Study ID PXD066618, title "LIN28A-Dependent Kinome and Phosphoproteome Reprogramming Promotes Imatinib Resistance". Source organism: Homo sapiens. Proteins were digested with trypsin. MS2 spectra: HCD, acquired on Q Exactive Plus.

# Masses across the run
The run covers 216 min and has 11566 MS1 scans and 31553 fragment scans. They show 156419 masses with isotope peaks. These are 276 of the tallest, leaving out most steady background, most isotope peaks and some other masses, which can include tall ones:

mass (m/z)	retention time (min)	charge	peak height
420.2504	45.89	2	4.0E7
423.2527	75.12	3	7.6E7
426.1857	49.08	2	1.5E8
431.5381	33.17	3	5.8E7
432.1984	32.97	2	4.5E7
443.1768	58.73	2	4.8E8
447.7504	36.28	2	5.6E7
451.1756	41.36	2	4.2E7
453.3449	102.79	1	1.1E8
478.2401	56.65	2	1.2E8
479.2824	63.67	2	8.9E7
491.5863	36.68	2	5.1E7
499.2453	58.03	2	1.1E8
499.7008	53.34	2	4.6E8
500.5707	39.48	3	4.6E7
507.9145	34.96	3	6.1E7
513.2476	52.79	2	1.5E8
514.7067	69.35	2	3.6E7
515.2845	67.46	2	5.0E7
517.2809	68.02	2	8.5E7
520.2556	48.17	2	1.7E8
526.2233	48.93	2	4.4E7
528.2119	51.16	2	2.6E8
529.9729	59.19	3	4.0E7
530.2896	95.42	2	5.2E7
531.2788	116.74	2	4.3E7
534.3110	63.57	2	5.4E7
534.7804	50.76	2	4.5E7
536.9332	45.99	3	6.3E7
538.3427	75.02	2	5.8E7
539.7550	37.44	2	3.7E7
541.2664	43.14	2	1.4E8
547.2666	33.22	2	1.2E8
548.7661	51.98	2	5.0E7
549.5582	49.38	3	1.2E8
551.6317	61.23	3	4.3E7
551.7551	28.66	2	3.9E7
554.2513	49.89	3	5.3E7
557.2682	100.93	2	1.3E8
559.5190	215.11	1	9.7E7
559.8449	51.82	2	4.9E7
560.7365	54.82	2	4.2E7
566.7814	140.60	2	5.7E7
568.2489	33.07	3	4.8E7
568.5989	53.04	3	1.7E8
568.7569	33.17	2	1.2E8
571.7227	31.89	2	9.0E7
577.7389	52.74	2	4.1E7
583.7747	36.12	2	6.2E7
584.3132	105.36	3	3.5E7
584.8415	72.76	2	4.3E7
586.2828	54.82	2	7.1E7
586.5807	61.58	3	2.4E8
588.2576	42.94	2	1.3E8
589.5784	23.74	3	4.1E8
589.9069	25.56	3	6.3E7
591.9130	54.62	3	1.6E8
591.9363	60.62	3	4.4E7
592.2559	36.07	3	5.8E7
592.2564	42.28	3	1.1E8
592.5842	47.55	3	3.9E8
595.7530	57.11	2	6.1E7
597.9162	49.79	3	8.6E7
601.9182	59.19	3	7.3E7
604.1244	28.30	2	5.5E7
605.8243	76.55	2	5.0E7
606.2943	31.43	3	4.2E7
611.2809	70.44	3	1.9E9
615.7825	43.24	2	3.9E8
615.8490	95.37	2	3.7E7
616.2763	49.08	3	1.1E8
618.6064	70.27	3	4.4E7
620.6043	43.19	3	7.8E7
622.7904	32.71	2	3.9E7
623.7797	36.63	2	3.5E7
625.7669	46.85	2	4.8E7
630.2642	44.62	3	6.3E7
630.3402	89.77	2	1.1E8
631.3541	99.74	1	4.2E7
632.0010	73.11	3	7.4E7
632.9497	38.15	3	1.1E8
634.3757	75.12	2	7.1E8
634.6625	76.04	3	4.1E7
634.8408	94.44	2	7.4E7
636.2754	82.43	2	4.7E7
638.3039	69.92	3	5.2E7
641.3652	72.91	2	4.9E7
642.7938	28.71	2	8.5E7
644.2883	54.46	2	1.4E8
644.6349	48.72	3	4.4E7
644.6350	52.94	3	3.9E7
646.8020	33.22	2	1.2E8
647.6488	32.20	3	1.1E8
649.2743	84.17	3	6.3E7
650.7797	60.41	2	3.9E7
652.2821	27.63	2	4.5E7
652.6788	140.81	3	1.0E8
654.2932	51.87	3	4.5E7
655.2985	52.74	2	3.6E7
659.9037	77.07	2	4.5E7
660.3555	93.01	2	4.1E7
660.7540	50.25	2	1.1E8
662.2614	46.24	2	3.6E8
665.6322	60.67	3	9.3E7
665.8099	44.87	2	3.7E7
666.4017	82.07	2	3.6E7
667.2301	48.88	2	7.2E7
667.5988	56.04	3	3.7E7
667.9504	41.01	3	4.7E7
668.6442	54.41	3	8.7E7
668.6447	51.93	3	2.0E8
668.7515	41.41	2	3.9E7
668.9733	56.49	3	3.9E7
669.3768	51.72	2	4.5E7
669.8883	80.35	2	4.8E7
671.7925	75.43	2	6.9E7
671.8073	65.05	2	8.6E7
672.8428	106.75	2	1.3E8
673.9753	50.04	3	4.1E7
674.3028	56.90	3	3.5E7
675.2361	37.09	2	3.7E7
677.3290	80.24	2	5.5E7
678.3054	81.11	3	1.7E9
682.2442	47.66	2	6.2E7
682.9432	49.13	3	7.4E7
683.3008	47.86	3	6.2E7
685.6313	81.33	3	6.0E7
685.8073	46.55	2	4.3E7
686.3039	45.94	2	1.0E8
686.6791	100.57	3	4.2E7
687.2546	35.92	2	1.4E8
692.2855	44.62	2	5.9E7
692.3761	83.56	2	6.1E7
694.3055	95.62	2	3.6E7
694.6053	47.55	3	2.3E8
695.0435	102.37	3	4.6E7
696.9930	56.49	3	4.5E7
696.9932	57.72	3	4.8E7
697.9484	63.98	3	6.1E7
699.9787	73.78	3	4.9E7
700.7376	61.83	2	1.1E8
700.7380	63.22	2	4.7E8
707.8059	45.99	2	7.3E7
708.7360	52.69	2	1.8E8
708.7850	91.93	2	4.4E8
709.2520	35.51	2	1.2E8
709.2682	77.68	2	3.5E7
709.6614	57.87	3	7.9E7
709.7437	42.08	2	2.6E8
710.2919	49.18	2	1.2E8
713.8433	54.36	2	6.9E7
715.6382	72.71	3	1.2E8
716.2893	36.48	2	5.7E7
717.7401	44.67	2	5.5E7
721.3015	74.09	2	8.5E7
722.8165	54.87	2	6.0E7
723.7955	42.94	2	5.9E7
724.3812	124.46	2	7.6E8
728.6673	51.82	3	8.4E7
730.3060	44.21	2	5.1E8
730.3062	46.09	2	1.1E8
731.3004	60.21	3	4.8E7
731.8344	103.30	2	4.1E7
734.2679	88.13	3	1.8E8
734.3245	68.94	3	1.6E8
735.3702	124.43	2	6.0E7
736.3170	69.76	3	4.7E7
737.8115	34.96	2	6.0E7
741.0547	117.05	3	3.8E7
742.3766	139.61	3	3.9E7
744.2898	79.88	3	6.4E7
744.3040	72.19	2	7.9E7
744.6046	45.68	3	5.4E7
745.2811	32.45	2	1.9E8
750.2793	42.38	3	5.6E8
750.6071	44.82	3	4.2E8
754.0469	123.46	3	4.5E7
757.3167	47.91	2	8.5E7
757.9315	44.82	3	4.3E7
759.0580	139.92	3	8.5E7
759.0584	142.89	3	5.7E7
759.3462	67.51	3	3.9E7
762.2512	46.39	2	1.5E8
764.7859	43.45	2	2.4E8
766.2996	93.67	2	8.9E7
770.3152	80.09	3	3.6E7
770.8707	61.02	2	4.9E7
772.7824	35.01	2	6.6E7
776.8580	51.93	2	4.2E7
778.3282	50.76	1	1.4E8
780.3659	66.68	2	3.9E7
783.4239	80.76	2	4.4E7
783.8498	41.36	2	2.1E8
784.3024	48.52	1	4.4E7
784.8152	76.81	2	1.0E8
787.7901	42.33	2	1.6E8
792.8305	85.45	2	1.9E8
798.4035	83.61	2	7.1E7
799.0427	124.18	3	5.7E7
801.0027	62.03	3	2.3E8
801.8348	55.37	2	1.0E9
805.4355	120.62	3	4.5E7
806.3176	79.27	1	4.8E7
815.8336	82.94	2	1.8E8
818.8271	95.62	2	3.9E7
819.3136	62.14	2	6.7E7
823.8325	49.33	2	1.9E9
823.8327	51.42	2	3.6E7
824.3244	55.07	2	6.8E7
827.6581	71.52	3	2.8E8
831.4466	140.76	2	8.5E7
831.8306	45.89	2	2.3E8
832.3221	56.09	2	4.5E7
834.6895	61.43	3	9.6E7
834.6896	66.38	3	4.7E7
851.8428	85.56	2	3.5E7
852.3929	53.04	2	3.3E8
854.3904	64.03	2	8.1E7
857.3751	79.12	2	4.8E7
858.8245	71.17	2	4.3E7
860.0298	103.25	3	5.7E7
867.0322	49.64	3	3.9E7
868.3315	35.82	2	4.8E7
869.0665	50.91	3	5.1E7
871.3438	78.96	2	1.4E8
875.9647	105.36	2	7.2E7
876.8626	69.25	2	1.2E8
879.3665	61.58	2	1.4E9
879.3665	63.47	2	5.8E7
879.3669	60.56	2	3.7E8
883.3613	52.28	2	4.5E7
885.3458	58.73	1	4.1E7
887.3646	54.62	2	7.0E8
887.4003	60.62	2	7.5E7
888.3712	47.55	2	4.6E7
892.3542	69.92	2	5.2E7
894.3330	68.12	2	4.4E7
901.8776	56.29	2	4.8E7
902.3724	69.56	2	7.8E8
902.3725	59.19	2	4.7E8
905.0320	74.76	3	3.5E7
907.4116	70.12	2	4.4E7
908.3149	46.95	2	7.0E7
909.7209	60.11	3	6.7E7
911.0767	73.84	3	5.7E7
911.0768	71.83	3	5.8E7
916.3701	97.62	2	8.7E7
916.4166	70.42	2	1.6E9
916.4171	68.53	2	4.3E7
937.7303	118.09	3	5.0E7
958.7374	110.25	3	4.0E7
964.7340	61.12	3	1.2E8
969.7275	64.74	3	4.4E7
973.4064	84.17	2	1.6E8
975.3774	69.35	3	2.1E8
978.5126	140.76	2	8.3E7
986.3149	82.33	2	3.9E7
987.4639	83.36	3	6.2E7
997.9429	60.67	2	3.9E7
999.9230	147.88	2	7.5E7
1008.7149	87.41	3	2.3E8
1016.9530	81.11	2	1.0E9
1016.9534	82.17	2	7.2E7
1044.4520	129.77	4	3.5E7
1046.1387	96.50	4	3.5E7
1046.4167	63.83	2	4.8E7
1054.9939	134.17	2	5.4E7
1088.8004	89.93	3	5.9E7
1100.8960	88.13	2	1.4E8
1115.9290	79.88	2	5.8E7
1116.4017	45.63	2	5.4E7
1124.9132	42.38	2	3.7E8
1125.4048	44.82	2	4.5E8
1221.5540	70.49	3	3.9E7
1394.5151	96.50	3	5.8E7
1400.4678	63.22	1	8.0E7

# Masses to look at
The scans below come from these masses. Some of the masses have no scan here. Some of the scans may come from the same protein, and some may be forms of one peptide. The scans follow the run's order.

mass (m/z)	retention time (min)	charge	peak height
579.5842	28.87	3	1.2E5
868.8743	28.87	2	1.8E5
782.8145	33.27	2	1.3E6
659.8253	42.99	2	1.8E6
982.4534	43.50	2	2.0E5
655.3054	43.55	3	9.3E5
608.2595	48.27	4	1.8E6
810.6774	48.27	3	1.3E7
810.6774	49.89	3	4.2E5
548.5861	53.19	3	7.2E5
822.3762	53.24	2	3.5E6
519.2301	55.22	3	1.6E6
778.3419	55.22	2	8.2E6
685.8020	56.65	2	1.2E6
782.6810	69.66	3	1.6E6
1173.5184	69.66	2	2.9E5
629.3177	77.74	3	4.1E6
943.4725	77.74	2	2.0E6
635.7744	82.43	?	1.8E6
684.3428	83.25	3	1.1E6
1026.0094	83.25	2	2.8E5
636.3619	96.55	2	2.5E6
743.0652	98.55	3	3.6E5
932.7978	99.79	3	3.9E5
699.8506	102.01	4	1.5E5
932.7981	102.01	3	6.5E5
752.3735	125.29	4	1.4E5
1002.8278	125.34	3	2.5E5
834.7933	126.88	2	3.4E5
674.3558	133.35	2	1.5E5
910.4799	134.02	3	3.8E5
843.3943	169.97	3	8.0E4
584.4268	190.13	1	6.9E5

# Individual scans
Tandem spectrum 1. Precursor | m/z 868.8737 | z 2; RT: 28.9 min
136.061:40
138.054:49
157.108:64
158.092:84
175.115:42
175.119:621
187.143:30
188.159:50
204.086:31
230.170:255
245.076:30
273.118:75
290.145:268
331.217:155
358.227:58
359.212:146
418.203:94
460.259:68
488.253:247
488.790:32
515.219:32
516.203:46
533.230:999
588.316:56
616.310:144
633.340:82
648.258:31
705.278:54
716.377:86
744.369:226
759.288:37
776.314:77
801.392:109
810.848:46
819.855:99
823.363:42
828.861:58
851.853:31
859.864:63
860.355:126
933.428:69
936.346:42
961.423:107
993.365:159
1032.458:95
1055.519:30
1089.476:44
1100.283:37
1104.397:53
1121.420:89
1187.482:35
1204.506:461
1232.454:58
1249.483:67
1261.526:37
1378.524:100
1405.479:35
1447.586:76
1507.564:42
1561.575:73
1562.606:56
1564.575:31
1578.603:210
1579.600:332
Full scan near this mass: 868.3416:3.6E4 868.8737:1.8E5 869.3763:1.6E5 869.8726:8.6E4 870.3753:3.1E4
Identified fragments:
mz,ion
175.119,y1
290.145,y2
533.230,y5
648.258,y6
705.278,y7
776.314,y8
936.346,y9
993.365,y10
1121.420,y11
1249.483,y12
1378.524,y13
359.212,b1
488.253,b2
616.310,b3
744.369,b4
801.392,b5
961.423,b6
1032.458,b7
1089.476,b8
1204.506,b9
1261.526,b10
1447.586,b12
1562.606,b13
157.108,y1-H2O
158.092,y1-NH3
273.118,y2-NH3
515.219,y5-H2O
516.203,y5-NH3
759.288,y8-NH3
1104.397,y11-NH3
1232.454,y12-NH3
1187.482,b9-NH3
331.217,a1
460.259,a2
588.316,a3
716.377,a4
933.428,a6
859.864,precursor-H2O++
860.355,precursor-NH3++
245.076,int ED
230.170,whole tag
Peptide call: [TMT6plex]-EEQQGC[Carbamidomethyl]AGDGGEDR, almost certain
Source protein: Speckle targeted PIP5K1A-regulated poly(A) polymerase (TUT1, Q9H6E5)

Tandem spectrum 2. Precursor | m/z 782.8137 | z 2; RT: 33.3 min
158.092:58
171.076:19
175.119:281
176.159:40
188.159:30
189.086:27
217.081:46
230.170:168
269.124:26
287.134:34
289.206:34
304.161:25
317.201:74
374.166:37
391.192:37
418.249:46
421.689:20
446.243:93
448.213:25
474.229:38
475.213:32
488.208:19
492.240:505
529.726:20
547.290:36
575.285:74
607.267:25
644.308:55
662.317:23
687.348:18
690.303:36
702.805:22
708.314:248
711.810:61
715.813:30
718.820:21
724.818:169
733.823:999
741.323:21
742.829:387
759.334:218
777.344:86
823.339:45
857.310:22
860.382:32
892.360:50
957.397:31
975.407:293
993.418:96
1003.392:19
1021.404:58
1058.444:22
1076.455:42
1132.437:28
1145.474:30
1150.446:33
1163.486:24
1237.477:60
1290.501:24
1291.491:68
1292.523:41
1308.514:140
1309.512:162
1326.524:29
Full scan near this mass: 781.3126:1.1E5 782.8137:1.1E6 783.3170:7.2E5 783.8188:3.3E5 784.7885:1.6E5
Identified fragments:
mz,ion
175.119,y1
304.161,y2
391.192,y3
492.240,y4
607.267,y5
708.314,y6
823.339,y7
317.201,b1
446.243,b2
575.285,b3
857.310,b5
158.092,y1-NH3
287.134,y2-NH3
374.166,y3-NH3
474.229,y4-H2O
475.213,y4-NH3
690.303,y6-H2O
892.360,y8-H3PO4
1021.404,y9-H3PO4
1150.446,y10-H3PO4
644.308,b4-H3PO4
759.334,b5-H3PO4
860.382,b6-H3PO4
975.407,b7-H3PO4
1076.455,b8-H3PO4
1163.486,b9-H3PO4
1292.523,b10-H3PO4
289.206,a1
418.249,a2
547.290,a3
733.823,precursor-H3PO4++
171.076,int TS-H2O
189.086,int TS
217.081,int DT
230.170,whole tag
Peptide call: [TMT6plex]-SEES[Phospho]DTDTSER, almost certain
Source protein: Oxysterol-binding protein-related protein 8 (OSBPL8, Q9BZF1)

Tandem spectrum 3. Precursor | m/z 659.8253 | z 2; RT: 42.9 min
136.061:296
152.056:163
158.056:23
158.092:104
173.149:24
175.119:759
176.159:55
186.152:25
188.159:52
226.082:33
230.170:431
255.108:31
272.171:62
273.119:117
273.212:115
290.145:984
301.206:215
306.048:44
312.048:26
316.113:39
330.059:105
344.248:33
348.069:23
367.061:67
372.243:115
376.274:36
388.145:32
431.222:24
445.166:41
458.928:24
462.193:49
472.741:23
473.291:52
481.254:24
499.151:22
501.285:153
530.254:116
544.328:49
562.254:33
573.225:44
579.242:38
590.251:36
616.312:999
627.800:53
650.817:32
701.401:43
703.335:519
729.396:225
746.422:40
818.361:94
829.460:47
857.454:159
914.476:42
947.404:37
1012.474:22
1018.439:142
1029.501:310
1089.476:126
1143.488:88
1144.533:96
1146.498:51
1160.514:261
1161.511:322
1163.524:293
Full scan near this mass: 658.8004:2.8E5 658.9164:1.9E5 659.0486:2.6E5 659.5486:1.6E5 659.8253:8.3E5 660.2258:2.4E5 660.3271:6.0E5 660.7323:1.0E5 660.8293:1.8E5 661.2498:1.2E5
Identified fragments:
mz,ion
175.119,y1
290.145,y2
462.193,y4
590.251,y5
703.335,y6
818.361,y7
947.404,y8
1018.439,y9
301.206,b1
372.243,b2
501.285,b3
616.312,b4
729.396,b5
857.454,b6
914.476,b7
1029.501,b8
1144.533,b9
158.092,y1-NH3
273.119,y2-NH3
388.145,y3-NH3
445.166,y4-NH3
573.225,y5-NH3
1012.474,b8-NH3
273.212,a1
344.248,a2
473.291,a3
701.401,a5
829.460,a6
650.817,precursor-H2O++
316.113,int AED
230.170,whole tag
Peptide call: [TMT6plex]-AAEDIQGDDR, almost certain
Source protein: Platelet-activating factor acetylhydrolase IB subunit alpha2 (PAFAH1B2, P68402)

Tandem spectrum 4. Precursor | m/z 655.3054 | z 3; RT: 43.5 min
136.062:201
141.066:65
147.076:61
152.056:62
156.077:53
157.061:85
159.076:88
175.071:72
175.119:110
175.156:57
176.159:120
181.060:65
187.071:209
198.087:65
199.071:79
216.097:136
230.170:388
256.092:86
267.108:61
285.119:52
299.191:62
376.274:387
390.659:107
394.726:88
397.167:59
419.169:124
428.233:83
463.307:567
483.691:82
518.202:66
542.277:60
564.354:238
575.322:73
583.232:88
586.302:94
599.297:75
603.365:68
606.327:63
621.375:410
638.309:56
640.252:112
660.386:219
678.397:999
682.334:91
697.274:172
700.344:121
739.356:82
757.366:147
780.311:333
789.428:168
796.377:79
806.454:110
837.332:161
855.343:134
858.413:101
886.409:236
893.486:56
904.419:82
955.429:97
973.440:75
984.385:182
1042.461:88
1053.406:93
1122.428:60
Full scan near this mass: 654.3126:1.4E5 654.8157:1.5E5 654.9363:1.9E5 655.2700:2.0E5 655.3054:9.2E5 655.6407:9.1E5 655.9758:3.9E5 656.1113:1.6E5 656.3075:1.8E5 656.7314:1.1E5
Identified fragments:
mz,ion
376.274,y1
463.307,y2
564.354,y3
621.375,y4
678.397,y5
806.454,y6
893.486,y7
397.167,b1
583.232,b3
640.252,b4
697.274,b5
855.343,b7
984.385,b8
603.365,y4-H2O
660.386,y5-H2O
789.428,y6-NH3
394.726,y6-H2O++
682.334,y13-H2O++
428.233,b2-H3PO4
542.277,b4-H3PO4
599.297,b5-H3PO4
700.344,b6-H3PO4
780.311,b6-H2O
757.366,b7-H3PO4
837.332,b7-H2O
886.409,b8-H3PO4
973.440,b9-H3PO4
1053.406,b9-H2O
141.066,int GT-H2O
147.076,int SS-CO
157.061,int SS-H2O
159.076,int GT
175.071,int SS
187.071,int EG
198.087,int SQ-H2O
216.097,int SQ
230.170,whole tag
Peptide call: [TMT6plex]-S[Phospho]EGGGTGESSQGGTSK[TMT6plex], almost certain
Source protein: Speckle targeted PIP5K1A-regulated poly(A) polymerase (TUT1, Q9H6E5)

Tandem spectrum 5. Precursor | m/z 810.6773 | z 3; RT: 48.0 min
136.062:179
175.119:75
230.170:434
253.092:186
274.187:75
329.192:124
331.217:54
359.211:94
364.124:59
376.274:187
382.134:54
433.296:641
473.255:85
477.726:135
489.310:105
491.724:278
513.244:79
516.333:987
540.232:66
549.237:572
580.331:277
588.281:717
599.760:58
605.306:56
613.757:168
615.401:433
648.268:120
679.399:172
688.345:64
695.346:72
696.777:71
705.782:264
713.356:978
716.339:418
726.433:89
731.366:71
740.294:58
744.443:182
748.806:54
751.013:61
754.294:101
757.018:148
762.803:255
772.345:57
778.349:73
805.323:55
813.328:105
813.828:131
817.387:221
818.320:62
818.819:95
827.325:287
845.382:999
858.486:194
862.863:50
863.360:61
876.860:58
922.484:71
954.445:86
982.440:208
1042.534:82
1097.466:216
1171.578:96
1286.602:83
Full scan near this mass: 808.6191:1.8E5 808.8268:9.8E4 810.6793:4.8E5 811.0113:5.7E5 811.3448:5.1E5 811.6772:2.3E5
Identified fragments:
mz,ion
376.274,y1
433.296,y2
580.331,y3
679.399,y4
922.484,y6
359.211,b1
473.255,b2
588.281,b3
716.339,b4
845.382,b5
982.440,b6
491.724,b6++
1097.466,b7
549.237,b7++
613.757,b8++
516.333,y3-CH4SO
615.401,y4-CH4SO
744.443,y5-CH4SO
858.486,y6-CH4SO
540.232,b7-H2O++
648.268,b9-H3PO4++
705.782,b10-H3PO4++
762.803,b11-H3PO4++
827.325,b12-H3PO4++
876.860,b13-H3PO4++
331.217,a1
688.345,a4
817.387,a5
954.445,a6
253.092,int HD
364.124,int EHD-H2O
382.134,int EHD
230.170,whole tag
Peptide call: [TMT6plex]-ENDQEHDES[Phospho]DNEVM[Oxidation]GK[TMT6plex], almost certain
Source protein: Oxysterol-binding protein-related protein 8 (OSBPL8, Q9BZF1)

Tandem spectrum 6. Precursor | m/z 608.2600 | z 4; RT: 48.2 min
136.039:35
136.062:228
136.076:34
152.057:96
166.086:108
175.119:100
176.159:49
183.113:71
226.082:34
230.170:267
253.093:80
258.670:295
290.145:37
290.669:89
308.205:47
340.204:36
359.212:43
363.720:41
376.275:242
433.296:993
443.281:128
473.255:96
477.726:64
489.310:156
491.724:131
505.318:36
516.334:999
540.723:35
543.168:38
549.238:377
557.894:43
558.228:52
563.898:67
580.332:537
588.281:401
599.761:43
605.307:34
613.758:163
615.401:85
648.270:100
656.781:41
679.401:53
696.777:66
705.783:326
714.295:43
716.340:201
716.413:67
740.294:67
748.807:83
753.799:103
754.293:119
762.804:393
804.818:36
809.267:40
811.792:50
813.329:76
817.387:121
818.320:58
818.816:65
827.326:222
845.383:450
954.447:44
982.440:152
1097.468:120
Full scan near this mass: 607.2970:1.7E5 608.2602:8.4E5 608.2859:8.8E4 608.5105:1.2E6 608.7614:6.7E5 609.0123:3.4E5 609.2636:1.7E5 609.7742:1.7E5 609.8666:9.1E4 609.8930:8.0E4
The same neutral mass as scan 5, at another charge and at about the same time. The peaks in common include that scan's b6++, b7, b7++, b8++, y1, y2, y3 and y4.
Identified fragments:
mz,ion
376.275,y1
433.296,y2
580.332,y3
290.669,y3++
679.401,y4
340.204,y4++
359.212,b1
473.255,b2
588.281,b3
716.340,b4
845.383,b5
982.440,b6
491.724,b6++
1097.468,b7
549.238,b7++
613.758,b8++
811.792,b11++
516.334,y3-CH4SO
258.670,y3-CH4SO++
615.401,y4-CH4SO
308.205,y4-CH4SO++
540.723,b7-NH3++
648.270,b9-H3PO4++
705.783,b10-H3PO4++
762.804,b11-H3PO4++
827.326,b12-H3PO4++
817.387,a5
954.447,a6
253.093,int HD
230.170,whole tag
Peptide call: [TMT6plex]-ENDQEHDES[Phospho]DNEVM[Oxidation]GK[TMT6plex], almost certain
Source protein: Oxysterol-binding protein-related protein 8 (OSBPL8, Q9BZF1)

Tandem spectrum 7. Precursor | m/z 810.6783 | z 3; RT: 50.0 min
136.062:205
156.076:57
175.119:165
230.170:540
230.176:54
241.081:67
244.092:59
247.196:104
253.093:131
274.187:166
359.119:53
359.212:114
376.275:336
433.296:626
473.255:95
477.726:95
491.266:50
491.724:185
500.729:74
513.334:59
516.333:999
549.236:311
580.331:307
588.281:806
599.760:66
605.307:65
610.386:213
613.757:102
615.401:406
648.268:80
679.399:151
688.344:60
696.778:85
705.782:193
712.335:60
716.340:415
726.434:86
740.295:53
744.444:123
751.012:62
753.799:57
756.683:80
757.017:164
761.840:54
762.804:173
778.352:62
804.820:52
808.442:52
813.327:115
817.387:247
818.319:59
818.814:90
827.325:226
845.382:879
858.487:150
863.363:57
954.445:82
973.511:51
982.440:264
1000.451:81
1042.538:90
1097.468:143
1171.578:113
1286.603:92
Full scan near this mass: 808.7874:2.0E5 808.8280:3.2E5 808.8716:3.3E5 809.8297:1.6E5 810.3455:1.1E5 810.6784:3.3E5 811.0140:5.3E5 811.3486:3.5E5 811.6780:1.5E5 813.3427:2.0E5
The same neutral mass as scan 6, at another charge, but 2 min later. Recurring here: scan 6's b6++, b7, b7++, b8++, y1, y2, y3 and y4.
Identified fragments:
mz,ion
376.275,y1
433.296,y2
580.331,y3
679.399,y4
808.442,y5
359.212,b1
473.255,b2
588.281,b3
716.340,b4
845.382,b5
982.440,b6
491.724,b6++
1097.468,b7
549.236,b7++
613.757,b8++
516.333,y3-CH4SO
615.401,y4-CH4SO
744.444,y5-CH4SO
858.487,y6-CH4SO
973.511,y7-CH4SO
648.268,b9-H3PO4++
705.782,b10-H3PO4++
762.804,b11-H3PO4++
827.325,b12-H3PO4++
688.344,a4
817.387,a5
954.445,a6
244.092,int DQ
253.093,int HD
359.119,int DNE
230.170,whole tag
Peptide call: [TMT6plex]-ENDQEHDES[Phospho]DNEVM[Oxidation]GK[TMT6plex], almost certain
Source protein: Oxysterol-binding protein-related protein 8 (OSBPL8, Q9BZF1)

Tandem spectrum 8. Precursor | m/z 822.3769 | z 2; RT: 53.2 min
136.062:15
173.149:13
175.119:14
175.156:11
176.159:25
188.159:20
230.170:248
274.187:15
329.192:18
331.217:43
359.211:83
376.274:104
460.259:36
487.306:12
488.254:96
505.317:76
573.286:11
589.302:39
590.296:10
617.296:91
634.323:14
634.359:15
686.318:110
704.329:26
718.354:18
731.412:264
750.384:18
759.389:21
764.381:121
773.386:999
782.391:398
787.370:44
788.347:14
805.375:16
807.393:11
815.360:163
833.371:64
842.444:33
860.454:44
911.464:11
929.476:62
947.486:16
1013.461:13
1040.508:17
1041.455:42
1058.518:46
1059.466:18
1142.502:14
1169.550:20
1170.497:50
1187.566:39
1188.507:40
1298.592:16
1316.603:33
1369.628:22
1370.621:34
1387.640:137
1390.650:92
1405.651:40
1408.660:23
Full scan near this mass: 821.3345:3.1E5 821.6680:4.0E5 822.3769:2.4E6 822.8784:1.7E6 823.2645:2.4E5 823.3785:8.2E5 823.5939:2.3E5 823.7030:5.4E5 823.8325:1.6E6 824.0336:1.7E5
Identified fragments:
mz,ion
376.274,y1
505.317,y2
634.359,y3
731.412,y4
860.454,y5
359.211,b1
488.254,b2
617.296,b3
487.306,y2-H2O
842.444,y5-H2O
929.476,y6-H3PO4
1058.518,y7-H3PO4
1187.566,y8-H3PO4
686.318,b4-H3PO4
815.360,b5-H3PO4
1041.455,b7-H3PO4
1170.497,b8-H3PO4
331.217,a1
460.259,a2
589.302,a3
773.386,precursor-H3PO4++
230.170,whole tag
Peptide call: [TMT6plex]-EEES[Phospho]EPEEK[TMT6plex], almost certain
Source protein: Calmegin (CLGN, O14967)

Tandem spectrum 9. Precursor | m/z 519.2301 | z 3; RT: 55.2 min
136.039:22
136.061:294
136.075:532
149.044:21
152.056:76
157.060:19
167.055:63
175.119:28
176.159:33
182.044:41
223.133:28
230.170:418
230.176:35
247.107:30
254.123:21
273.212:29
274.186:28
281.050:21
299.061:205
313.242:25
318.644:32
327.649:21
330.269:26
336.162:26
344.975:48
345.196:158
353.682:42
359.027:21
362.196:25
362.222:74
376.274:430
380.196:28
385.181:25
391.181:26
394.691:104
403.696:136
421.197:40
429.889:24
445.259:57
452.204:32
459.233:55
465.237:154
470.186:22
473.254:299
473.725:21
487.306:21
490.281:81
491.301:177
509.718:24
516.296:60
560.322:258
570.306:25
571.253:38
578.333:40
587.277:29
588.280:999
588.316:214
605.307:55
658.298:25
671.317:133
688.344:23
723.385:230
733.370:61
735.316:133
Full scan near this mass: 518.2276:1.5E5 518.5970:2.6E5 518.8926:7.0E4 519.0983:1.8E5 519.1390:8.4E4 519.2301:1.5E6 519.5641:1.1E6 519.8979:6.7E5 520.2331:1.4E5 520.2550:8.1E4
Identified fragments:
mz,ion
376.274,y1
491.301,y2
658.298,y3
345.196,b1
473.254,b2
588.280,b3
735.316,b4
560.322,y3-H3PO4
723.385,y4-H3PO4
362.196,y4-H3PO4++
571.253,b3-NH3
671.317,b4-CH4SO
445.259,a2
136.075,imm. Y
230.170,whole tag
Peptide call: [TMT6plex]-DQDM[Oxidation]YS[Phospho]DK[TMT6plex], almost certain
Source protein: Oxysterol-binding protein-related protein 8 (OSBPL8, Q9BZF1)

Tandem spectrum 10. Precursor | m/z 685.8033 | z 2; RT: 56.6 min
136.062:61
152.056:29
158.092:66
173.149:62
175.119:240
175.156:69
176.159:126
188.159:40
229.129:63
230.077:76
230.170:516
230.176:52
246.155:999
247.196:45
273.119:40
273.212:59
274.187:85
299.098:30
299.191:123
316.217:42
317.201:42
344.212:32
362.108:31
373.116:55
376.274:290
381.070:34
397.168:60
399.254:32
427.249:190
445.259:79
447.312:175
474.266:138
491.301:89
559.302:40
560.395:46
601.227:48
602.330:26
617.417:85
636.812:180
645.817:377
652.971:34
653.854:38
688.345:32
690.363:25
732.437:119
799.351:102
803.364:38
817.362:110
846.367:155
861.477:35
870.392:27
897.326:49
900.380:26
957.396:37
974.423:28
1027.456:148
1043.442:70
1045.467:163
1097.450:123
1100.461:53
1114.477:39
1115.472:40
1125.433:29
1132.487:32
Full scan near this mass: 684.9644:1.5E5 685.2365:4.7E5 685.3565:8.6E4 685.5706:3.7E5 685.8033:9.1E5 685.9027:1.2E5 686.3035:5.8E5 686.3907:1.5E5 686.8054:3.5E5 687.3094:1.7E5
Identified fragments:
mz,ion
175.119,y1
246.155,y2
474.266,y4
846.367,y7
974.423,y8
397.168,b1
897.326,b5
1125.433,b7
158.092,y1-NH3
229.129,y2-NH3
957.396,y8-NH3
427.249,b2-H3PO4
799.351,b5-H3PO4
1027.456,b7-H3PO4
1097.450,a7
636.812,precursor-H3PO4++
373.116,int PC[Carbamidomethyl]D
601.227,int PC[Carbamidomethyl]DLD
230.170,whole tag
Peptide call: [TMT6plex]-S[Phospho]QPC[Carbamidomethyl]DLDAR, almost certain
Source protein: Protein FAM53C (FAM53C, Q9NYF3)

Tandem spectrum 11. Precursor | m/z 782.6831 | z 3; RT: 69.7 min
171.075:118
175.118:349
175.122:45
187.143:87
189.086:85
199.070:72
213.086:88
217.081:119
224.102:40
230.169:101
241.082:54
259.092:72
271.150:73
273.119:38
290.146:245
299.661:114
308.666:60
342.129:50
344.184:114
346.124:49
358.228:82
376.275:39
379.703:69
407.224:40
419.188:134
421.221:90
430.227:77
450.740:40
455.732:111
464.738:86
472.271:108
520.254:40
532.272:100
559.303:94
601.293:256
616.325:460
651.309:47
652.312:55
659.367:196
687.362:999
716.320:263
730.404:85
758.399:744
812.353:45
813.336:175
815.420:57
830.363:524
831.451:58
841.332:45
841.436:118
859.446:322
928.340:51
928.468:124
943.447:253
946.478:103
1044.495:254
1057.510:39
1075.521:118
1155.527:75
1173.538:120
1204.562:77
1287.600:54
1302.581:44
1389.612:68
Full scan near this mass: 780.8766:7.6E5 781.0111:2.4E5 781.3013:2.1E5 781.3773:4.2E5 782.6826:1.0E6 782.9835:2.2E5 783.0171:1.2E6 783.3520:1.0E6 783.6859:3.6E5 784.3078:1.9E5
Identified fragments:
mz,ion
175.118,y1
290.146,y2
419.188,y3
532.272,y4
928.340,y7
358.228,b1
472.271,b2
559.303,b3
616.325,b4
687.362,b5
758.399,b6
859.446,b7
946.478,b8
1075.521,b9
1204.562,b10
273.119,y2-NH3
601.293,y5-H3PO4
716.320,y6-H3PO4
830.363,y7-H3PO4
943.447,y8-H3PO4
1044.495,y9-H3PO4
1173.538,y10-H3PO4
1302.581,y11-H3PO4
1389.612,y12-H3PO4
841.436,b7-H2O
928.468,b8-H2O
1057.510,b9-H2O
1287.600,b11-H2O
659.367,a5
730.404,a6
831.451,a7
171.075,int TS-H2O
189.086,int TS
199.070,int SE-H2O
217.081,int SE
241.082,int EE-H2O
259.092,int EE
344.184,int ETL
346.124,int SEE
230.169,whole tag
Peptide call: [TMT6plex]-QNSGAATSEETLNDS[Phospho]LEDR, almost certain
Source protein: MAX gene-associated protein (MGA, Q8IWI9)

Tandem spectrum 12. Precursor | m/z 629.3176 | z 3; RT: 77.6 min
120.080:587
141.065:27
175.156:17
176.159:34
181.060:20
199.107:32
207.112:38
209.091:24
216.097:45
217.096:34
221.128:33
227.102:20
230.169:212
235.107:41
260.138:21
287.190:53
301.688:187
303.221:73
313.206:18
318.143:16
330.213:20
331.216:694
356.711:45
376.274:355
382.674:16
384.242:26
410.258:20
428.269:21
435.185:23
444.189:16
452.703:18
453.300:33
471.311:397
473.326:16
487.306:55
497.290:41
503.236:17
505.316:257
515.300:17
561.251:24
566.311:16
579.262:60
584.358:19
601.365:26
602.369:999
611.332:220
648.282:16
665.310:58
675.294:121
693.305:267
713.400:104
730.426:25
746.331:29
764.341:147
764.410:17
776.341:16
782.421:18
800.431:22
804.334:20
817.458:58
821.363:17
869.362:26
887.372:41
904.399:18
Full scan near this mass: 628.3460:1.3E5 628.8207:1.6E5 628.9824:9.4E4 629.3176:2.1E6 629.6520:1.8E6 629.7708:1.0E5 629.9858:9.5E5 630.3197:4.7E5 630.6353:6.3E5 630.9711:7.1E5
Identified fragments:
mz,ion
376.274,y1
505.316,y2
602.369,y3
301.688,y3++
730.426,y4
817.458,y5
331.216,b1
428.269,b2
579.262,b3
693.305,b4
764.341,b5
821.363,b6
487.306,y2-H2O
584.358,y3-H2O
713.400,y4-NH3
356.711,y4-H2O++
800.431,y5-NH3
410.258,b2-H2O
561.251,b3-H2O
675.294,b4-H2O
746.331,b5-H2O
804.334,b6-NH3
904.399,b7-H2O
303.221,a1
665.310,a4
199.107,int PE-CO
207.112,int FS-CO
209.091,int PE-H2O
216.097,int SQ
217.096,int FS-H2O
227.102,int PE
235.107,int FS
120.080,imm. F
230.169,whole tag
Peptide call: [TMT6plex]-TPC[Trioxidation]NAGTFSQPEK[TMT6plex], highly likely
Source protein: Mitotic checkpoint protein BUB3 (BUB3, O43684)

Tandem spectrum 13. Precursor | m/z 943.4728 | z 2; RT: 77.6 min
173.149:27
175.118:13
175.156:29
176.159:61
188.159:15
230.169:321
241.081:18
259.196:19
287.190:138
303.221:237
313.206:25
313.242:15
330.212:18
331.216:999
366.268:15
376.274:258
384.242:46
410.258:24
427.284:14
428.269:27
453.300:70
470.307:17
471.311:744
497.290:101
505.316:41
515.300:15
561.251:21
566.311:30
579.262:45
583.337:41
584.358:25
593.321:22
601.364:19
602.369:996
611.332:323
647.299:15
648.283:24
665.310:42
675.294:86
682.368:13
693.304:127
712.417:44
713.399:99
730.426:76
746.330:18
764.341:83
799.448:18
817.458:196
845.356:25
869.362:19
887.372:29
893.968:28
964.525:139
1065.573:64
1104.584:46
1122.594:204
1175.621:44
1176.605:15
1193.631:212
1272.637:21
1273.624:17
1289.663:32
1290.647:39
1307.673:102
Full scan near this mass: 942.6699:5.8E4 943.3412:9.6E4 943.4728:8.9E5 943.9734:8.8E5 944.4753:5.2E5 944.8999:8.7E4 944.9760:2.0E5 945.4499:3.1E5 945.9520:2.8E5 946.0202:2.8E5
The same neutral mass as scan 12, at another charge and at about the same time. Shared peaks include that scan's b3, b4, b5, y1, y2, y3, y4 and y5.
Identified fragments:
mz,ion
376.274,y1
505.316,y2
602.369,y3
730.426,y4
817.458,y5
964.525,y6
1065.573,y7
1122.594,y8
1193.631,y9
1307.673,y10
331.216,b1
428.269,b2
579.262,b3
693.304,b4
764.341,b5
584.358,y3-H2O
712.417,y4-H2O
713.399,y4-NH3
799.448,y5-H2O
1104.584,y8-H2O
1175.621,y9-H2O
1176.605,y9-NH3
1289.663,y10-H2O
1290.647,y10-NH3
410.258,b2-H2O
561.251,b3-H2O
675.294,b4-H2O
746.330,b5-H2O
303.221,a1
665.310,a4
230.169,whole tag
Peptide call: [TMT6plex]-TPC[Trioxidation]NAGTFSQPEK[TMT6plex], highly likely
Source protein: Mitotic checkpoint protein BUB3 (BUB3, O43684)

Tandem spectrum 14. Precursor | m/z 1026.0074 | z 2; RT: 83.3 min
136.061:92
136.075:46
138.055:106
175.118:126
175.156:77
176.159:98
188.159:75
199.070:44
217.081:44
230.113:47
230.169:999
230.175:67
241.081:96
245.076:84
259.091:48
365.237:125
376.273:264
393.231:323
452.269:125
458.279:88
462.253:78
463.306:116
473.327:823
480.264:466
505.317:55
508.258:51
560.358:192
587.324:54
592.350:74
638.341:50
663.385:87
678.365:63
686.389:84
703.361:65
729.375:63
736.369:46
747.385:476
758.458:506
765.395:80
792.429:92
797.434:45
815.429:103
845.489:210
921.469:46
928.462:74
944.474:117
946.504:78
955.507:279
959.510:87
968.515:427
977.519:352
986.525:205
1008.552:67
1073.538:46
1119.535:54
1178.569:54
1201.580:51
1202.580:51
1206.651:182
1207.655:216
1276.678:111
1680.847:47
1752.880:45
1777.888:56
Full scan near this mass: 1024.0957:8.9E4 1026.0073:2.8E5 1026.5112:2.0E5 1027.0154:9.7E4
Identified fragments:
mz,ion
376.273,y1
473.327,y2
560.358,y3
758.458,y5
845.489,y6
1008.552,y7
1206.651,y9
393.231,b1
480.264,b2
678.365,b4
638.341,y10-H3PO4++
462.253,b2-H2O
747.385,b5-H3PO4
365.237,a1
452.269,a2
136.075,imm. Y
230.169,whole tag
1207.655,y9 M+1
Peptide call: [TMT6plex]-YSPTS[Phospho]PTYSPTSPK[TMT6plex], almost certain
Source protein: DNA-directed RNA polymerase II subunit RPB1 (POLR2A, P24928)

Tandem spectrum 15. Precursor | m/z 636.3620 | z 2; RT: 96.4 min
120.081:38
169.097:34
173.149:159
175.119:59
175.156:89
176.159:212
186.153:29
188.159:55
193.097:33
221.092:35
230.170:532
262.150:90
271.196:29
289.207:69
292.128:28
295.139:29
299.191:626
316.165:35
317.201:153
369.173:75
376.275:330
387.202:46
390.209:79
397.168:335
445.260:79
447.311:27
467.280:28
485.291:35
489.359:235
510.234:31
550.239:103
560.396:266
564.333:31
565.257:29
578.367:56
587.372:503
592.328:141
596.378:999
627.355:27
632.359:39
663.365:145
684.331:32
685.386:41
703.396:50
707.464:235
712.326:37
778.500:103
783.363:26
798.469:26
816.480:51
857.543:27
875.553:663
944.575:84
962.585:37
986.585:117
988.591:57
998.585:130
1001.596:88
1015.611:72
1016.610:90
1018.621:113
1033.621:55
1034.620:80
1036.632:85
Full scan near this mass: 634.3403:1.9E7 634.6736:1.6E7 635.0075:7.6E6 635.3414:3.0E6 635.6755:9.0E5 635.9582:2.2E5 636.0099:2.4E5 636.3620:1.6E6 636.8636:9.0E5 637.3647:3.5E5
Identified fragments:
mz,ion
376.275,y1
489.359,y2
560.396,y3
707.464,y4
778.500,y5
875.553,y6
397.168,b1
565.257,b3
712.326,b4
783.363,b5
467.280,b3-H3PO4
685.386,b5-H3PO4
798.469,b6-H3PO4
369.173,a1
684.331,a4
587.372,precursor-H3PO4++
627.355,precursor-H2O++
316.165,int PAF
387.202,int PAFA
120.081,imm. F
230.170,whole tag
Peptide call: [TMT6plex]-S[Phospho]PAFALK[TMT6plex], almost certain
Source protein: Targeting protein for Xklp2 (TPX2, Q9ULW0)

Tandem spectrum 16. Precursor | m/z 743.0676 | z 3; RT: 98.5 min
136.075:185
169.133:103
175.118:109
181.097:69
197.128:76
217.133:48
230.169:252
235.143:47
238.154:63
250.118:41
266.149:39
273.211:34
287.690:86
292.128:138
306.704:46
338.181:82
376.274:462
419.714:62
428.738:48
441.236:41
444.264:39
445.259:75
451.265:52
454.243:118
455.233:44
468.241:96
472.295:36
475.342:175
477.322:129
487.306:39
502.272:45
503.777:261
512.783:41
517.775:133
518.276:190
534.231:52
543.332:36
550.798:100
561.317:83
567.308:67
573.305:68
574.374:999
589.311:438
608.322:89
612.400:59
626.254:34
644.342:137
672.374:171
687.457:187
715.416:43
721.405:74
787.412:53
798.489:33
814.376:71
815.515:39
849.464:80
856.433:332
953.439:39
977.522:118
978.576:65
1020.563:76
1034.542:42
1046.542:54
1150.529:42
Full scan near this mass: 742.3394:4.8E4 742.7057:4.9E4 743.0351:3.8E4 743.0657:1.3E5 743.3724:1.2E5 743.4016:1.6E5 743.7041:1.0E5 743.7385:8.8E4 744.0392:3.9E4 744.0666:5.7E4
Identified fragments:
mz,ion
376.274,y1
477.322,y2
574.374,y3
287.690,y3++
687.457,y4
815.515,y5
978.576,y6
518.276,b3
589.311,b4
787.412,b6
1150.529,b9
798.489,y5-NH3
856.433,b7-H3PO4
561.317,a4
169.133,int PV-CO
197.128,int PV
292.128,int YQ
136.075,imm. Y
230.169,whole tag
Peptide call: [TMT6plex]-SSNAPTS[Phospho]PVVYQLPTK[TMT6plex], almost certain
Source protein: MAX gene-associated protein (MGA, Q8IWI9)

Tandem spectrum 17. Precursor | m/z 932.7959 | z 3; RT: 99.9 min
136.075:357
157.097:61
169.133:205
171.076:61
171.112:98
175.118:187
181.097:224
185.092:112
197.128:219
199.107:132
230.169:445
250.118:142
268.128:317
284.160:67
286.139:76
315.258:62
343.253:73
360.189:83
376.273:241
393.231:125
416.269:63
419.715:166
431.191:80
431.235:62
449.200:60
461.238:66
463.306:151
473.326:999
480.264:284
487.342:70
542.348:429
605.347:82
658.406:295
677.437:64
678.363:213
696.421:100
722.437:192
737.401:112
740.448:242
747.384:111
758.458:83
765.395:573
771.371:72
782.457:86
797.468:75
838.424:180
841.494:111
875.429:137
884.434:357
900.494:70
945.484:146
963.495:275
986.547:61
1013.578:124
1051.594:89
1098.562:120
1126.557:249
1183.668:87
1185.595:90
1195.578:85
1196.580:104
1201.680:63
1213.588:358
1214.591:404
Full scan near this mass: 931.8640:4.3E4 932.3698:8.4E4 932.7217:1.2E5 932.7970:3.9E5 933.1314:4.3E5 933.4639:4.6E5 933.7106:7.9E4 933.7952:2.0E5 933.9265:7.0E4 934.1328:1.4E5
Identified fragments:
mz,ion
376.273,y1
473.326,y2
838.424,y5
419.715,y5++
393.231,b1
480.264,b2
678.363,b4
765.395,b5
963.495,b7
1126.557,b8
1213.588,b9
542.348,y3-H3PO4
740.448,y5-H3PO4
841.494,y6-H3PO4
461.238,y6-H2O++
747.384,b5-H2O
945.484,b7-H2O
1195.578,b9-H2O
737.401,a5
1098.562,a8
1185.595,a9
157.097,int SP-CO
169.133,int PV-CO
171.112,int PT-CO
181.097,int PT-H2O
185.092,int SP
197.128,int PV
199.107,int PT
268.128,int SPT-H2O
284.160,int SPV
286.139,int SPT
360.189,int PVY
449.200,int SPTY
136.075,imm. Y
230.169,whole tag
1196.580,b9-H2O M+1
1214.591,b9 M+1
Peptide call: [TMT6plex]-YSPTSPTYSPTSPVYTPTS[Phospho]PK[TMT6plex], almost certain
Source protein: DNA-directed RNA polymerase II subunit RPB1 (POLR2A, P24928)

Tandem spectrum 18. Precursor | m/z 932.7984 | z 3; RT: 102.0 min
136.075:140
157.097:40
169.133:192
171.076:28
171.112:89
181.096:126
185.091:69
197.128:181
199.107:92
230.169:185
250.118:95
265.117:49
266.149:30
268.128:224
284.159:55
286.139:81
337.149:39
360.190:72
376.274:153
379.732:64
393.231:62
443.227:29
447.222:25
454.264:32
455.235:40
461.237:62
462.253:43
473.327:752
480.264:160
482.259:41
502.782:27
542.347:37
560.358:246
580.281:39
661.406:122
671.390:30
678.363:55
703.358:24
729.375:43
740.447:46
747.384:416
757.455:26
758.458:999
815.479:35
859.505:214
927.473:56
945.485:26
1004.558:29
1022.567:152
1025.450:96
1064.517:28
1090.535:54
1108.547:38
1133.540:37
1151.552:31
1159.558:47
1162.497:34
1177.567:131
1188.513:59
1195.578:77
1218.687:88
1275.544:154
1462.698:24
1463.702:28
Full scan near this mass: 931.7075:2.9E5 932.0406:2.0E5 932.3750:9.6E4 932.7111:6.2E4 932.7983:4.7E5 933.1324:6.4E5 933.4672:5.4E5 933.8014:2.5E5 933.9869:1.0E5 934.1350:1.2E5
The same precursor as scan 17, but 2 min later. A modification may sit on another residue here, which would move the fragments between the two sites. The peaks in common include that scan's b1, b2, b4, y1 and y2.
Identified fragments:
mz,ion
376.274,y1
473.327,y2
560.358,y3
661.406,y4
758.458,y5
379.732,y5++
859.505,y6
1022.567,y7
1218.687,y9
393.231,b1
480.264,b2
678.363,b4
542.347,y3-H2O
740.447,y5-H2O
1004.558,y7-H2O
502.782,y7-H2O++
462.253,b2-H2O
747.384,b5-H3PO4
945.485,b7-H3PO4
1025.450,b7-H2O
1108.547,b8-H3PO4
1188.513,b8-H2O
1195.578,b9-H3PO4
1275.544,b9-H2O
157.097,int SP-CO
169.133,int PV-CO
171.112,int PT-CO
181.096,int PT-H2O
185.091,int SP
197.128,int PV
199.107,int PT
265.117,int TY
266.149,int SPV-H2O
268.128,int SPT-H2O
284.159,int SPV
286.139,int SPT
360.190,int PVY
447.222,int SPVY
461.237,int PVYT
482.259,int PTSPV
136.075,imm. Y
230.169,whole tag
Peptide call: [TMT6plex]-YSPTS[Phospho]PTYSPTSPVYTPTSPK[TMT6plex], almost certain
Source protein: DNA-directed RNA polymerase II subunit RPB1 (POLR2A, P24928)

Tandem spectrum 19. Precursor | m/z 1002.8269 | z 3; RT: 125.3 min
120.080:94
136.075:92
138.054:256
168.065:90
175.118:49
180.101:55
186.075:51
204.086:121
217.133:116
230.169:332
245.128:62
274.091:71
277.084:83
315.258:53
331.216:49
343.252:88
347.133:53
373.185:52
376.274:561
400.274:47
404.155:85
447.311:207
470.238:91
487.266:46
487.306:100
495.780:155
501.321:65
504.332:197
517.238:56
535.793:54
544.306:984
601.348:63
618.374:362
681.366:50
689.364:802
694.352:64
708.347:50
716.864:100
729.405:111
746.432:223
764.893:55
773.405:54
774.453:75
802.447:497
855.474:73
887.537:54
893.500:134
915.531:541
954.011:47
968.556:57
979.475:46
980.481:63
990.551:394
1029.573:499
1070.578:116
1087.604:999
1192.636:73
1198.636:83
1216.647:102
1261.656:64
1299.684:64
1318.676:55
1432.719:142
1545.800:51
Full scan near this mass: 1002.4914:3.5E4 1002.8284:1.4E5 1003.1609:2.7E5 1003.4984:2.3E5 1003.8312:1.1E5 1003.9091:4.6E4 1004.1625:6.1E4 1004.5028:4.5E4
Identified fragments:
mz,ion
376.274,y1
504.332,y2
618.374,y3
746.432,y4
893.500,y5
990.551,y6
495.780,y6++
1087.604,y7
544.306,y7++
1216.647,y8
343.252,b1
400.274,b2
487.306,b3
689.364,b5
802.447,b6
915.531,b7
1029.573,b8
1192.636,b9
601.348,y3-NH3
729.405,y4-NH3
487.266,y6-NH3++
1070.578,y7-NH3
535.793,y7-NH3++
1198.636,y8-H2O
1299.684,y9-CH4SO
1261.656,b10-H3PO4
1318.676,b11-H3PO4
1432.719,b12-H3PO4
1545.800,b13-H3PO4
315.258,a1
774.453,a6
887.537,a7
217.133,int PF-CO
245.128,int PF
277.084,int M[Oxidation]E
373.185,int PFQ
470.238,int PPFQ
120.080,imm. F
136.075,imm. Y
230.169,whole tag
Peptide call: [TMT6plex]-LGSSDILNYS[Phospho]GNLM[Oxidation]EPPFQNQK[TMT6plex], almost certain
Source protein: Thioredoxin domain-containing protein 9 (TXNDC9, O14530)

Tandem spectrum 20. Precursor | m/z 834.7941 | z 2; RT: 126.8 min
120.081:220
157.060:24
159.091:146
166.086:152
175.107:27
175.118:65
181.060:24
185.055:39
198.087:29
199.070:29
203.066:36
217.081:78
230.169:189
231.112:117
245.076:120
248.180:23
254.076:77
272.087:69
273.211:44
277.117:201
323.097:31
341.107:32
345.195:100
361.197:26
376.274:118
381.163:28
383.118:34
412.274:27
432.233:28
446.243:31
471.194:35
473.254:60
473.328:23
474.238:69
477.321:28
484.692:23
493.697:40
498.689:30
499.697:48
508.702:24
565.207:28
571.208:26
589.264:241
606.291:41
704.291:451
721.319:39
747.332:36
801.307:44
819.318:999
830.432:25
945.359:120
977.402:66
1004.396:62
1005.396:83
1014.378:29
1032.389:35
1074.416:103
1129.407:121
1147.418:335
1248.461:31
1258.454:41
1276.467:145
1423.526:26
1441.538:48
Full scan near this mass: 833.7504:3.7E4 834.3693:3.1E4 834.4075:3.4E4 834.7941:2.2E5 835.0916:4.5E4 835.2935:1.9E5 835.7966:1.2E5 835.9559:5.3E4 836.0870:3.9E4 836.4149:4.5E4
Identified fragments:
mz,ion
166.086,y1
345.195,b1
474.238,b2
589.264,b3
704.291,b4
819.318,b5
1005.396,b6
277.117,y2-H2O
801.307,b5-H2O
1074.416,b7-H3PO4
1276.467,b9-H3PO4
446.243,a2
977.402,a6
185.055,int SD-H2O
203.066,int SD
217.081,int ED-CO
245.076,int ED
120.081,imm. F
159.091,imm. W
230.169,whole tag
Peptide call: [TMT6plex]-DEDDDWS[Phospho]SDEF, more likely than not; or [TMT6plex]-DEDDDWSS[Phospho]DEF, less likely
The site of the modification is ambiguous.
Source protein: DNA-directed RNA polymerase II subunit GRINL1A (POLR2M, P0CAP2)

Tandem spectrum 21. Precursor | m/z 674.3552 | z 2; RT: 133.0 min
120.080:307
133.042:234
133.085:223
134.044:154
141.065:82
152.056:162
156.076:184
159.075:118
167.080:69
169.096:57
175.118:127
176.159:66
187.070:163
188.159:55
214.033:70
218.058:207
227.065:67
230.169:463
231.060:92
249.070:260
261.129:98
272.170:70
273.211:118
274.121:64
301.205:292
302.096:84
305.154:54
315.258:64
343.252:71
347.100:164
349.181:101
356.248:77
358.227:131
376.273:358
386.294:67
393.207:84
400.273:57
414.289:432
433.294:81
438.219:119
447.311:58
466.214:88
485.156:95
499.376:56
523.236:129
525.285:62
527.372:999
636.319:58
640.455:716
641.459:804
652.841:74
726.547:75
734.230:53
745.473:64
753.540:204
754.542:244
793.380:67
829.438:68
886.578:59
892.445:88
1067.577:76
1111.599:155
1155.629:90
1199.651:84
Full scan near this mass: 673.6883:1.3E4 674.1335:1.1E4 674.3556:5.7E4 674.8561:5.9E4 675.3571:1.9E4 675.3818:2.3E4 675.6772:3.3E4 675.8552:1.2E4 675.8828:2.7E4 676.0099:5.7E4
Identified fragments:
mz,ion
134.044,y1
249.070,y2
301.205,b1
414.289,b2
527.372,b3
640.455,b4
753.540,b5
231.060,y2-H2O
273.211,a1
386.294,a2
499.376,a3
302.096,int GED
347.100,int C[Carbamidomethyl]GE
133.042,imm. C(cam)
230.169,whole tag
Peptide call: [TMT6plex]-ALLLLC[Carbamidomethyl]GEDD, highly likely
Source protein: Annexin A5 (ANXA5, P08758)

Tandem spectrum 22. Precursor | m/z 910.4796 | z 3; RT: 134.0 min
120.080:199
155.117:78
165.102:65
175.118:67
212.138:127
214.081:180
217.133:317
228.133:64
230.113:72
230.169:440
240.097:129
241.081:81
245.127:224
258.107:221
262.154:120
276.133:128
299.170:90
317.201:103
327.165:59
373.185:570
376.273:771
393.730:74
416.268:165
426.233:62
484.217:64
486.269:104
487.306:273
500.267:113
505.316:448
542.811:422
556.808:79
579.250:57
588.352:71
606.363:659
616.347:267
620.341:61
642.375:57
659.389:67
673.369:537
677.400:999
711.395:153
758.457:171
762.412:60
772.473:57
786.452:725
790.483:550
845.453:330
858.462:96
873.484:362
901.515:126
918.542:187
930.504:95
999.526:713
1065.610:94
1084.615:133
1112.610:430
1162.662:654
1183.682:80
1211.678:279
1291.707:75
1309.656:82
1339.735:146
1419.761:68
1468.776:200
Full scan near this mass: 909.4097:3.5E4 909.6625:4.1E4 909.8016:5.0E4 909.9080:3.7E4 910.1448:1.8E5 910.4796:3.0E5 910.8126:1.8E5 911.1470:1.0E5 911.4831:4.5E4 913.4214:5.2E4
Identified fragments:
mz,ion
376.273,y1
505.316,y2
606.363,y3
677.400,y4
790.483,y5
918.542,y6
1065.610,y7
1162.662,y8
1291.707,y9
1419.761,y10
317.201,b1
416.268,b2
487.306,b3
616.347,b4
673.369,b5
786.452,b6
873.484,b7
930.504,b8
1309.656,b11
588.352,y3-H2O
659.389,y4-H2O
772.473,y5-H2O
901.515,y6-NH3
999.526,b9-H3PO4
1112.610,b10-H3PO4
1211.678,b11-H3PO4
1339.735,b12-H3PO4
1468.776,b13-H3PO4
758.457,a6
217.133,int PF-CO
228.133,int VQ
230.113,int QE-CO
240.097,int QE-H2O
245.127,int PF
258.107,int QE
276.133,int FQ
373.185,int PFQ
486.269,int PFQL
120.080,imm. F
230.169,whole tag
Peptide call: [TMT6plex]-SVAEGLSGS[Phospho]LVQEPFQLATEK[TMT6plex] selected as M+1, almost certain
Source protein: Targeting protein for Xklp2 (TPX2, Q9ULW0)

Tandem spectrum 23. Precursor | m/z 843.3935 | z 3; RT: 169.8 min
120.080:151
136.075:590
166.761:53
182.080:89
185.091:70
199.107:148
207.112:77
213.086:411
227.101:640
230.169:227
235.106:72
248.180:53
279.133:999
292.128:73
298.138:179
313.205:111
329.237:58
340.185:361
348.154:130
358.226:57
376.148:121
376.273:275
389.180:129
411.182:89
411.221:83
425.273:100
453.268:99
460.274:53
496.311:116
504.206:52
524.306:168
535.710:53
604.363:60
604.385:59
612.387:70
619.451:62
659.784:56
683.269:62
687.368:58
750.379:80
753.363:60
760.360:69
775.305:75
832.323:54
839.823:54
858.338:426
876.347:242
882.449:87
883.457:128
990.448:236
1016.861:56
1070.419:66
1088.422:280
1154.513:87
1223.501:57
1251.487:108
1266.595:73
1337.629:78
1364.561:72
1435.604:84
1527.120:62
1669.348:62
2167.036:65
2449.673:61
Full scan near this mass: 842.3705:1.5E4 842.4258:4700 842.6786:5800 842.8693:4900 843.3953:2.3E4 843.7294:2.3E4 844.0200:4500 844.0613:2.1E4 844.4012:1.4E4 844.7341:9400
Identified fragments:
mz,ion
182.080,y1
279.133,y2
411.182,b1
775.305,b4
876.347,b5
1088.422,b7
1251.487,b8
1364.561,b9
1435.604,b10
389.180,y3-H2O
460.274,b2-H3PO4
858.338,b5-H2O
990.448,b7-H3PO4
1070.419,b7-H2O
1266.595,b9-H3PO4
1337.629,b10-H3PO4
1223.501,a8
185.091,int PD-CO
199.107,int TP
207.112,int AY-CO
213.086,int PD
227.101,int PE
235.106,int AY
292.128,int YQ
298.138,int APE
340.185,int PEI
376.148,int PDY
411.221,int IAPE
453.268,int PEII
524.306,int PEIIA
687.368,int PEIIAY
120.080,imm. F
136.075,imm. Y
230.169,whole tag
Peptide call: [TMT6plex]-T[Phospho]FC[Carbamidomethyl]GTPDYIAPEIIAYQPY, highly likely
Source protein: Protein kinase C alpha type (PRKCA, P17252) (or a close relative)

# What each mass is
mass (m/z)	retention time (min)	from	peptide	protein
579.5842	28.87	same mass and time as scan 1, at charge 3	[TMT6plex]-EEQQGC[Carbamidomethyl]AGDGGEDR	TUT1
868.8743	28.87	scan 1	[TMT6plex]-EEQQGC[Carbamidomethyl]AGDGGEDR	TUT1
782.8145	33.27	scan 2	[TMT6plex]-SEES[Phospho]DTDTSER	OSBPL8
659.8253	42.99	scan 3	[TMT6plex]-AAEDIQGDDR	PAFAH1B2
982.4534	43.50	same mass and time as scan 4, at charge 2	[TMT6plex]-S[Phospho]EGGGTGESSQGGTSK[TMT6plex]	TUT1
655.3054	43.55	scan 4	[TMT6plex]-S[Phospho]EGGGTGESSQGGTSK[TMT6plex]	TUT1
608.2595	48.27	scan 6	[TMT6plex]-ENDQEHDES[Phospho]DNEVM[Oxidation]GK[TMT6plex]	OSBPL8
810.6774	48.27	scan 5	[TMT6plex]-ENDQEHDES[Phospho]DNEVM[Oxidation]GK[TMT6plex]	OSBPL8
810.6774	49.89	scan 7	[TMT6plex]-ENDQEHDES[Phospho]DNEVM[Oxidation]GK[TMT6plex]	OSBPL8
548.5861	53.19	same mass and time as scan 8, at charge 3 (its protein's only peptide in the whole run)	[TMT6plex]-EEES[Phospho]EPEEK[TMT6plex]	CLGN (rests on one peptide)
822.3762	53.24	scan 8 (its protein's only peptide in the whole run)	[TMT6plex]-EEES[Phospho]EPEEK[TMT6plex]	CLGN (rests on one peptide)
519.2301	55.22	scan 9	[TMT6plex]-DQDM[Oxidation]YS[Phospho]DK[TMT6plex]	OSBPL8
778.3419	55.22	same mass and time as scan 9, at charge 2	[TMT6plex]-DQDM[Oxidation]YS[Phospho]DK[TMT6plex]	OSBPL8
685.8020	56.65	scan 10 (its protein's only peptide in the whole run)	[TMT6plex]-S[Phospho]QPC[Carbamidomethyl]DLDAR	FAM53C (rests on one peptide)
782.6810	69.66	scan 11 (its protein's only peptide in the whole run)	[TMT6plex]-QNSGAATSEETLNDS[Phospho]LEDR	MGA (rests on one peptide)
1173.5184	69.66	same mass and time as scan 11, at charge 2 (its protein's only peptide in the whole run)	[TMT6plex]-QNSGAATSEETLNDS[Phospho]LEDR	MGA (rests on one peptide)
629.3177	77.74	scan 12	[TMT6plex]-TPC[Trioxidation]NAGTFSQPEK[TMT6plex]	BUB3
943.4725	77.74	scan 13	[TMT6plex]-TPC[Trioxidation]NAGTFSQPEK[TMT6plex]	BUB3
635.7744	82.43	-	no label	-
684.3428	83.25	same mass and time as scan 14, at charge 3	[TMT6plex]-YSPTS[Phospho]PTYSPTSPK[TMT6plex]	POLR2A
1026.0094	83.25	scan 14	[TMT6plex]-YSPTS[Phospho]PTYSPTSPK[TMT6plex]	POLR2A
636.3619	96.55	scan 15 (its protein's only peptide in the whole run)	[TMT6plex]-S[Phospho]PAFALK[TMT6plex]	TPX2 (rests on one peptide)
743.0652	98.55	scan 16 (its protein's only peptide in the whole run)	[TMT6plex]-SSNAPTS[Phospho]PVVYQLPTK[TMT6plex]	MGA (rests on one peptide)
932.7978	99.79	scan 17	[TMT6plex]-YSPTSPTYSPTSPVYTPTS[Phospho]PK[TMT6plex]	POLR2A
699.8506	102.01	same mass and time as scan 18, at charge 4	[TMT6plex]-YSPTS[Phospho]PTYSPTSPVYTPTSPK[TMT6plex]	POLR2A
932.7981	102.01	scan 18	[TMT6plex]-YSPTS[Phospho]PTYSPTSPVYTPTSPK[TMT6plex]	POLR2A
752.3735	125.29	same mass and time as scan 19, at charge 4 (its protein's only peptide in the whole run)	[TMT6plex]-LGSSDILNYS[Phospho]GNLM[Oxidation]EPPFQNQK[TMT6plex]	TXNDC9 (rests on one peptide)
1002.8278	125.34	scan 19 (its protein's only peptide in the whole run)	[TMT6plex]-LGSSDILNYS[Phospho]GNLM[Oxidation]EPPFQNQK[TMT6plex]	TXNDC9 (rests on one peptide)
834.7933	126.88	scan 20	[TMT6plex]-DEDDDWS[Phospho]SDEF (site uncertain)	POLR2M
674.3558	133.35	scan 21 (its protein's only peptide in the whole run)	[TMT6plex]-ALLLLC[Carbamidomethyl]GEDD	ANXA5 (rests on one peptide)
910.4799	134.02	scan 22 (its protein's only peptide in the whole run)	[TMT6plex]-SVAEGLSGS[Phospho]LVQEPFQLATEK[TMT6plex] selected as M+1	TPX2 (rests on one peptide)
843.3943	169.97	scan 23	[TMT6plex]-T[Phospho]FC[Carbamidomethyl]GTPDYIAPEIIAYQPY	PRKCA (or a close relative)
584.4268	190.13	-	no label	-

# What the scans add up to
- Scans 1 and 4: 2 peptides of Speckle targeted PIP5K1A-regulated poly(A) polymerase (TUT1, Q9H6E5). These scans cover residues 644-659 and 675-688 of its 874 residues.
- Scans 2, 5, 6, 7 and 9: 3 peptides of Oxysterol-binding protein-related protein 8 (OSBPL8, Q9BZF1). These scans cover residues 323-330 and 334-360 of its 889 residues.
- Scans 11 and 16: 2 peptides of MAX gene-associated protein (MGA, Q8IWI9). These scans cover residues 845-860 and 2010-2028 of its 3065 residues.
- Scans 14, 17 and 18: 2 peptides of DNA-directed RNA polymerase II subunit RPB1 (POLR2A, P24928). These scans cover residues 1888-1922 of its 1970 residues.
- Scans 15 and 22: 2 peptides of Targeting protein for Xklp2 (TPX2, Q9ULW0). These scans cover residues 486-492 and 646-666 of its 747 residues.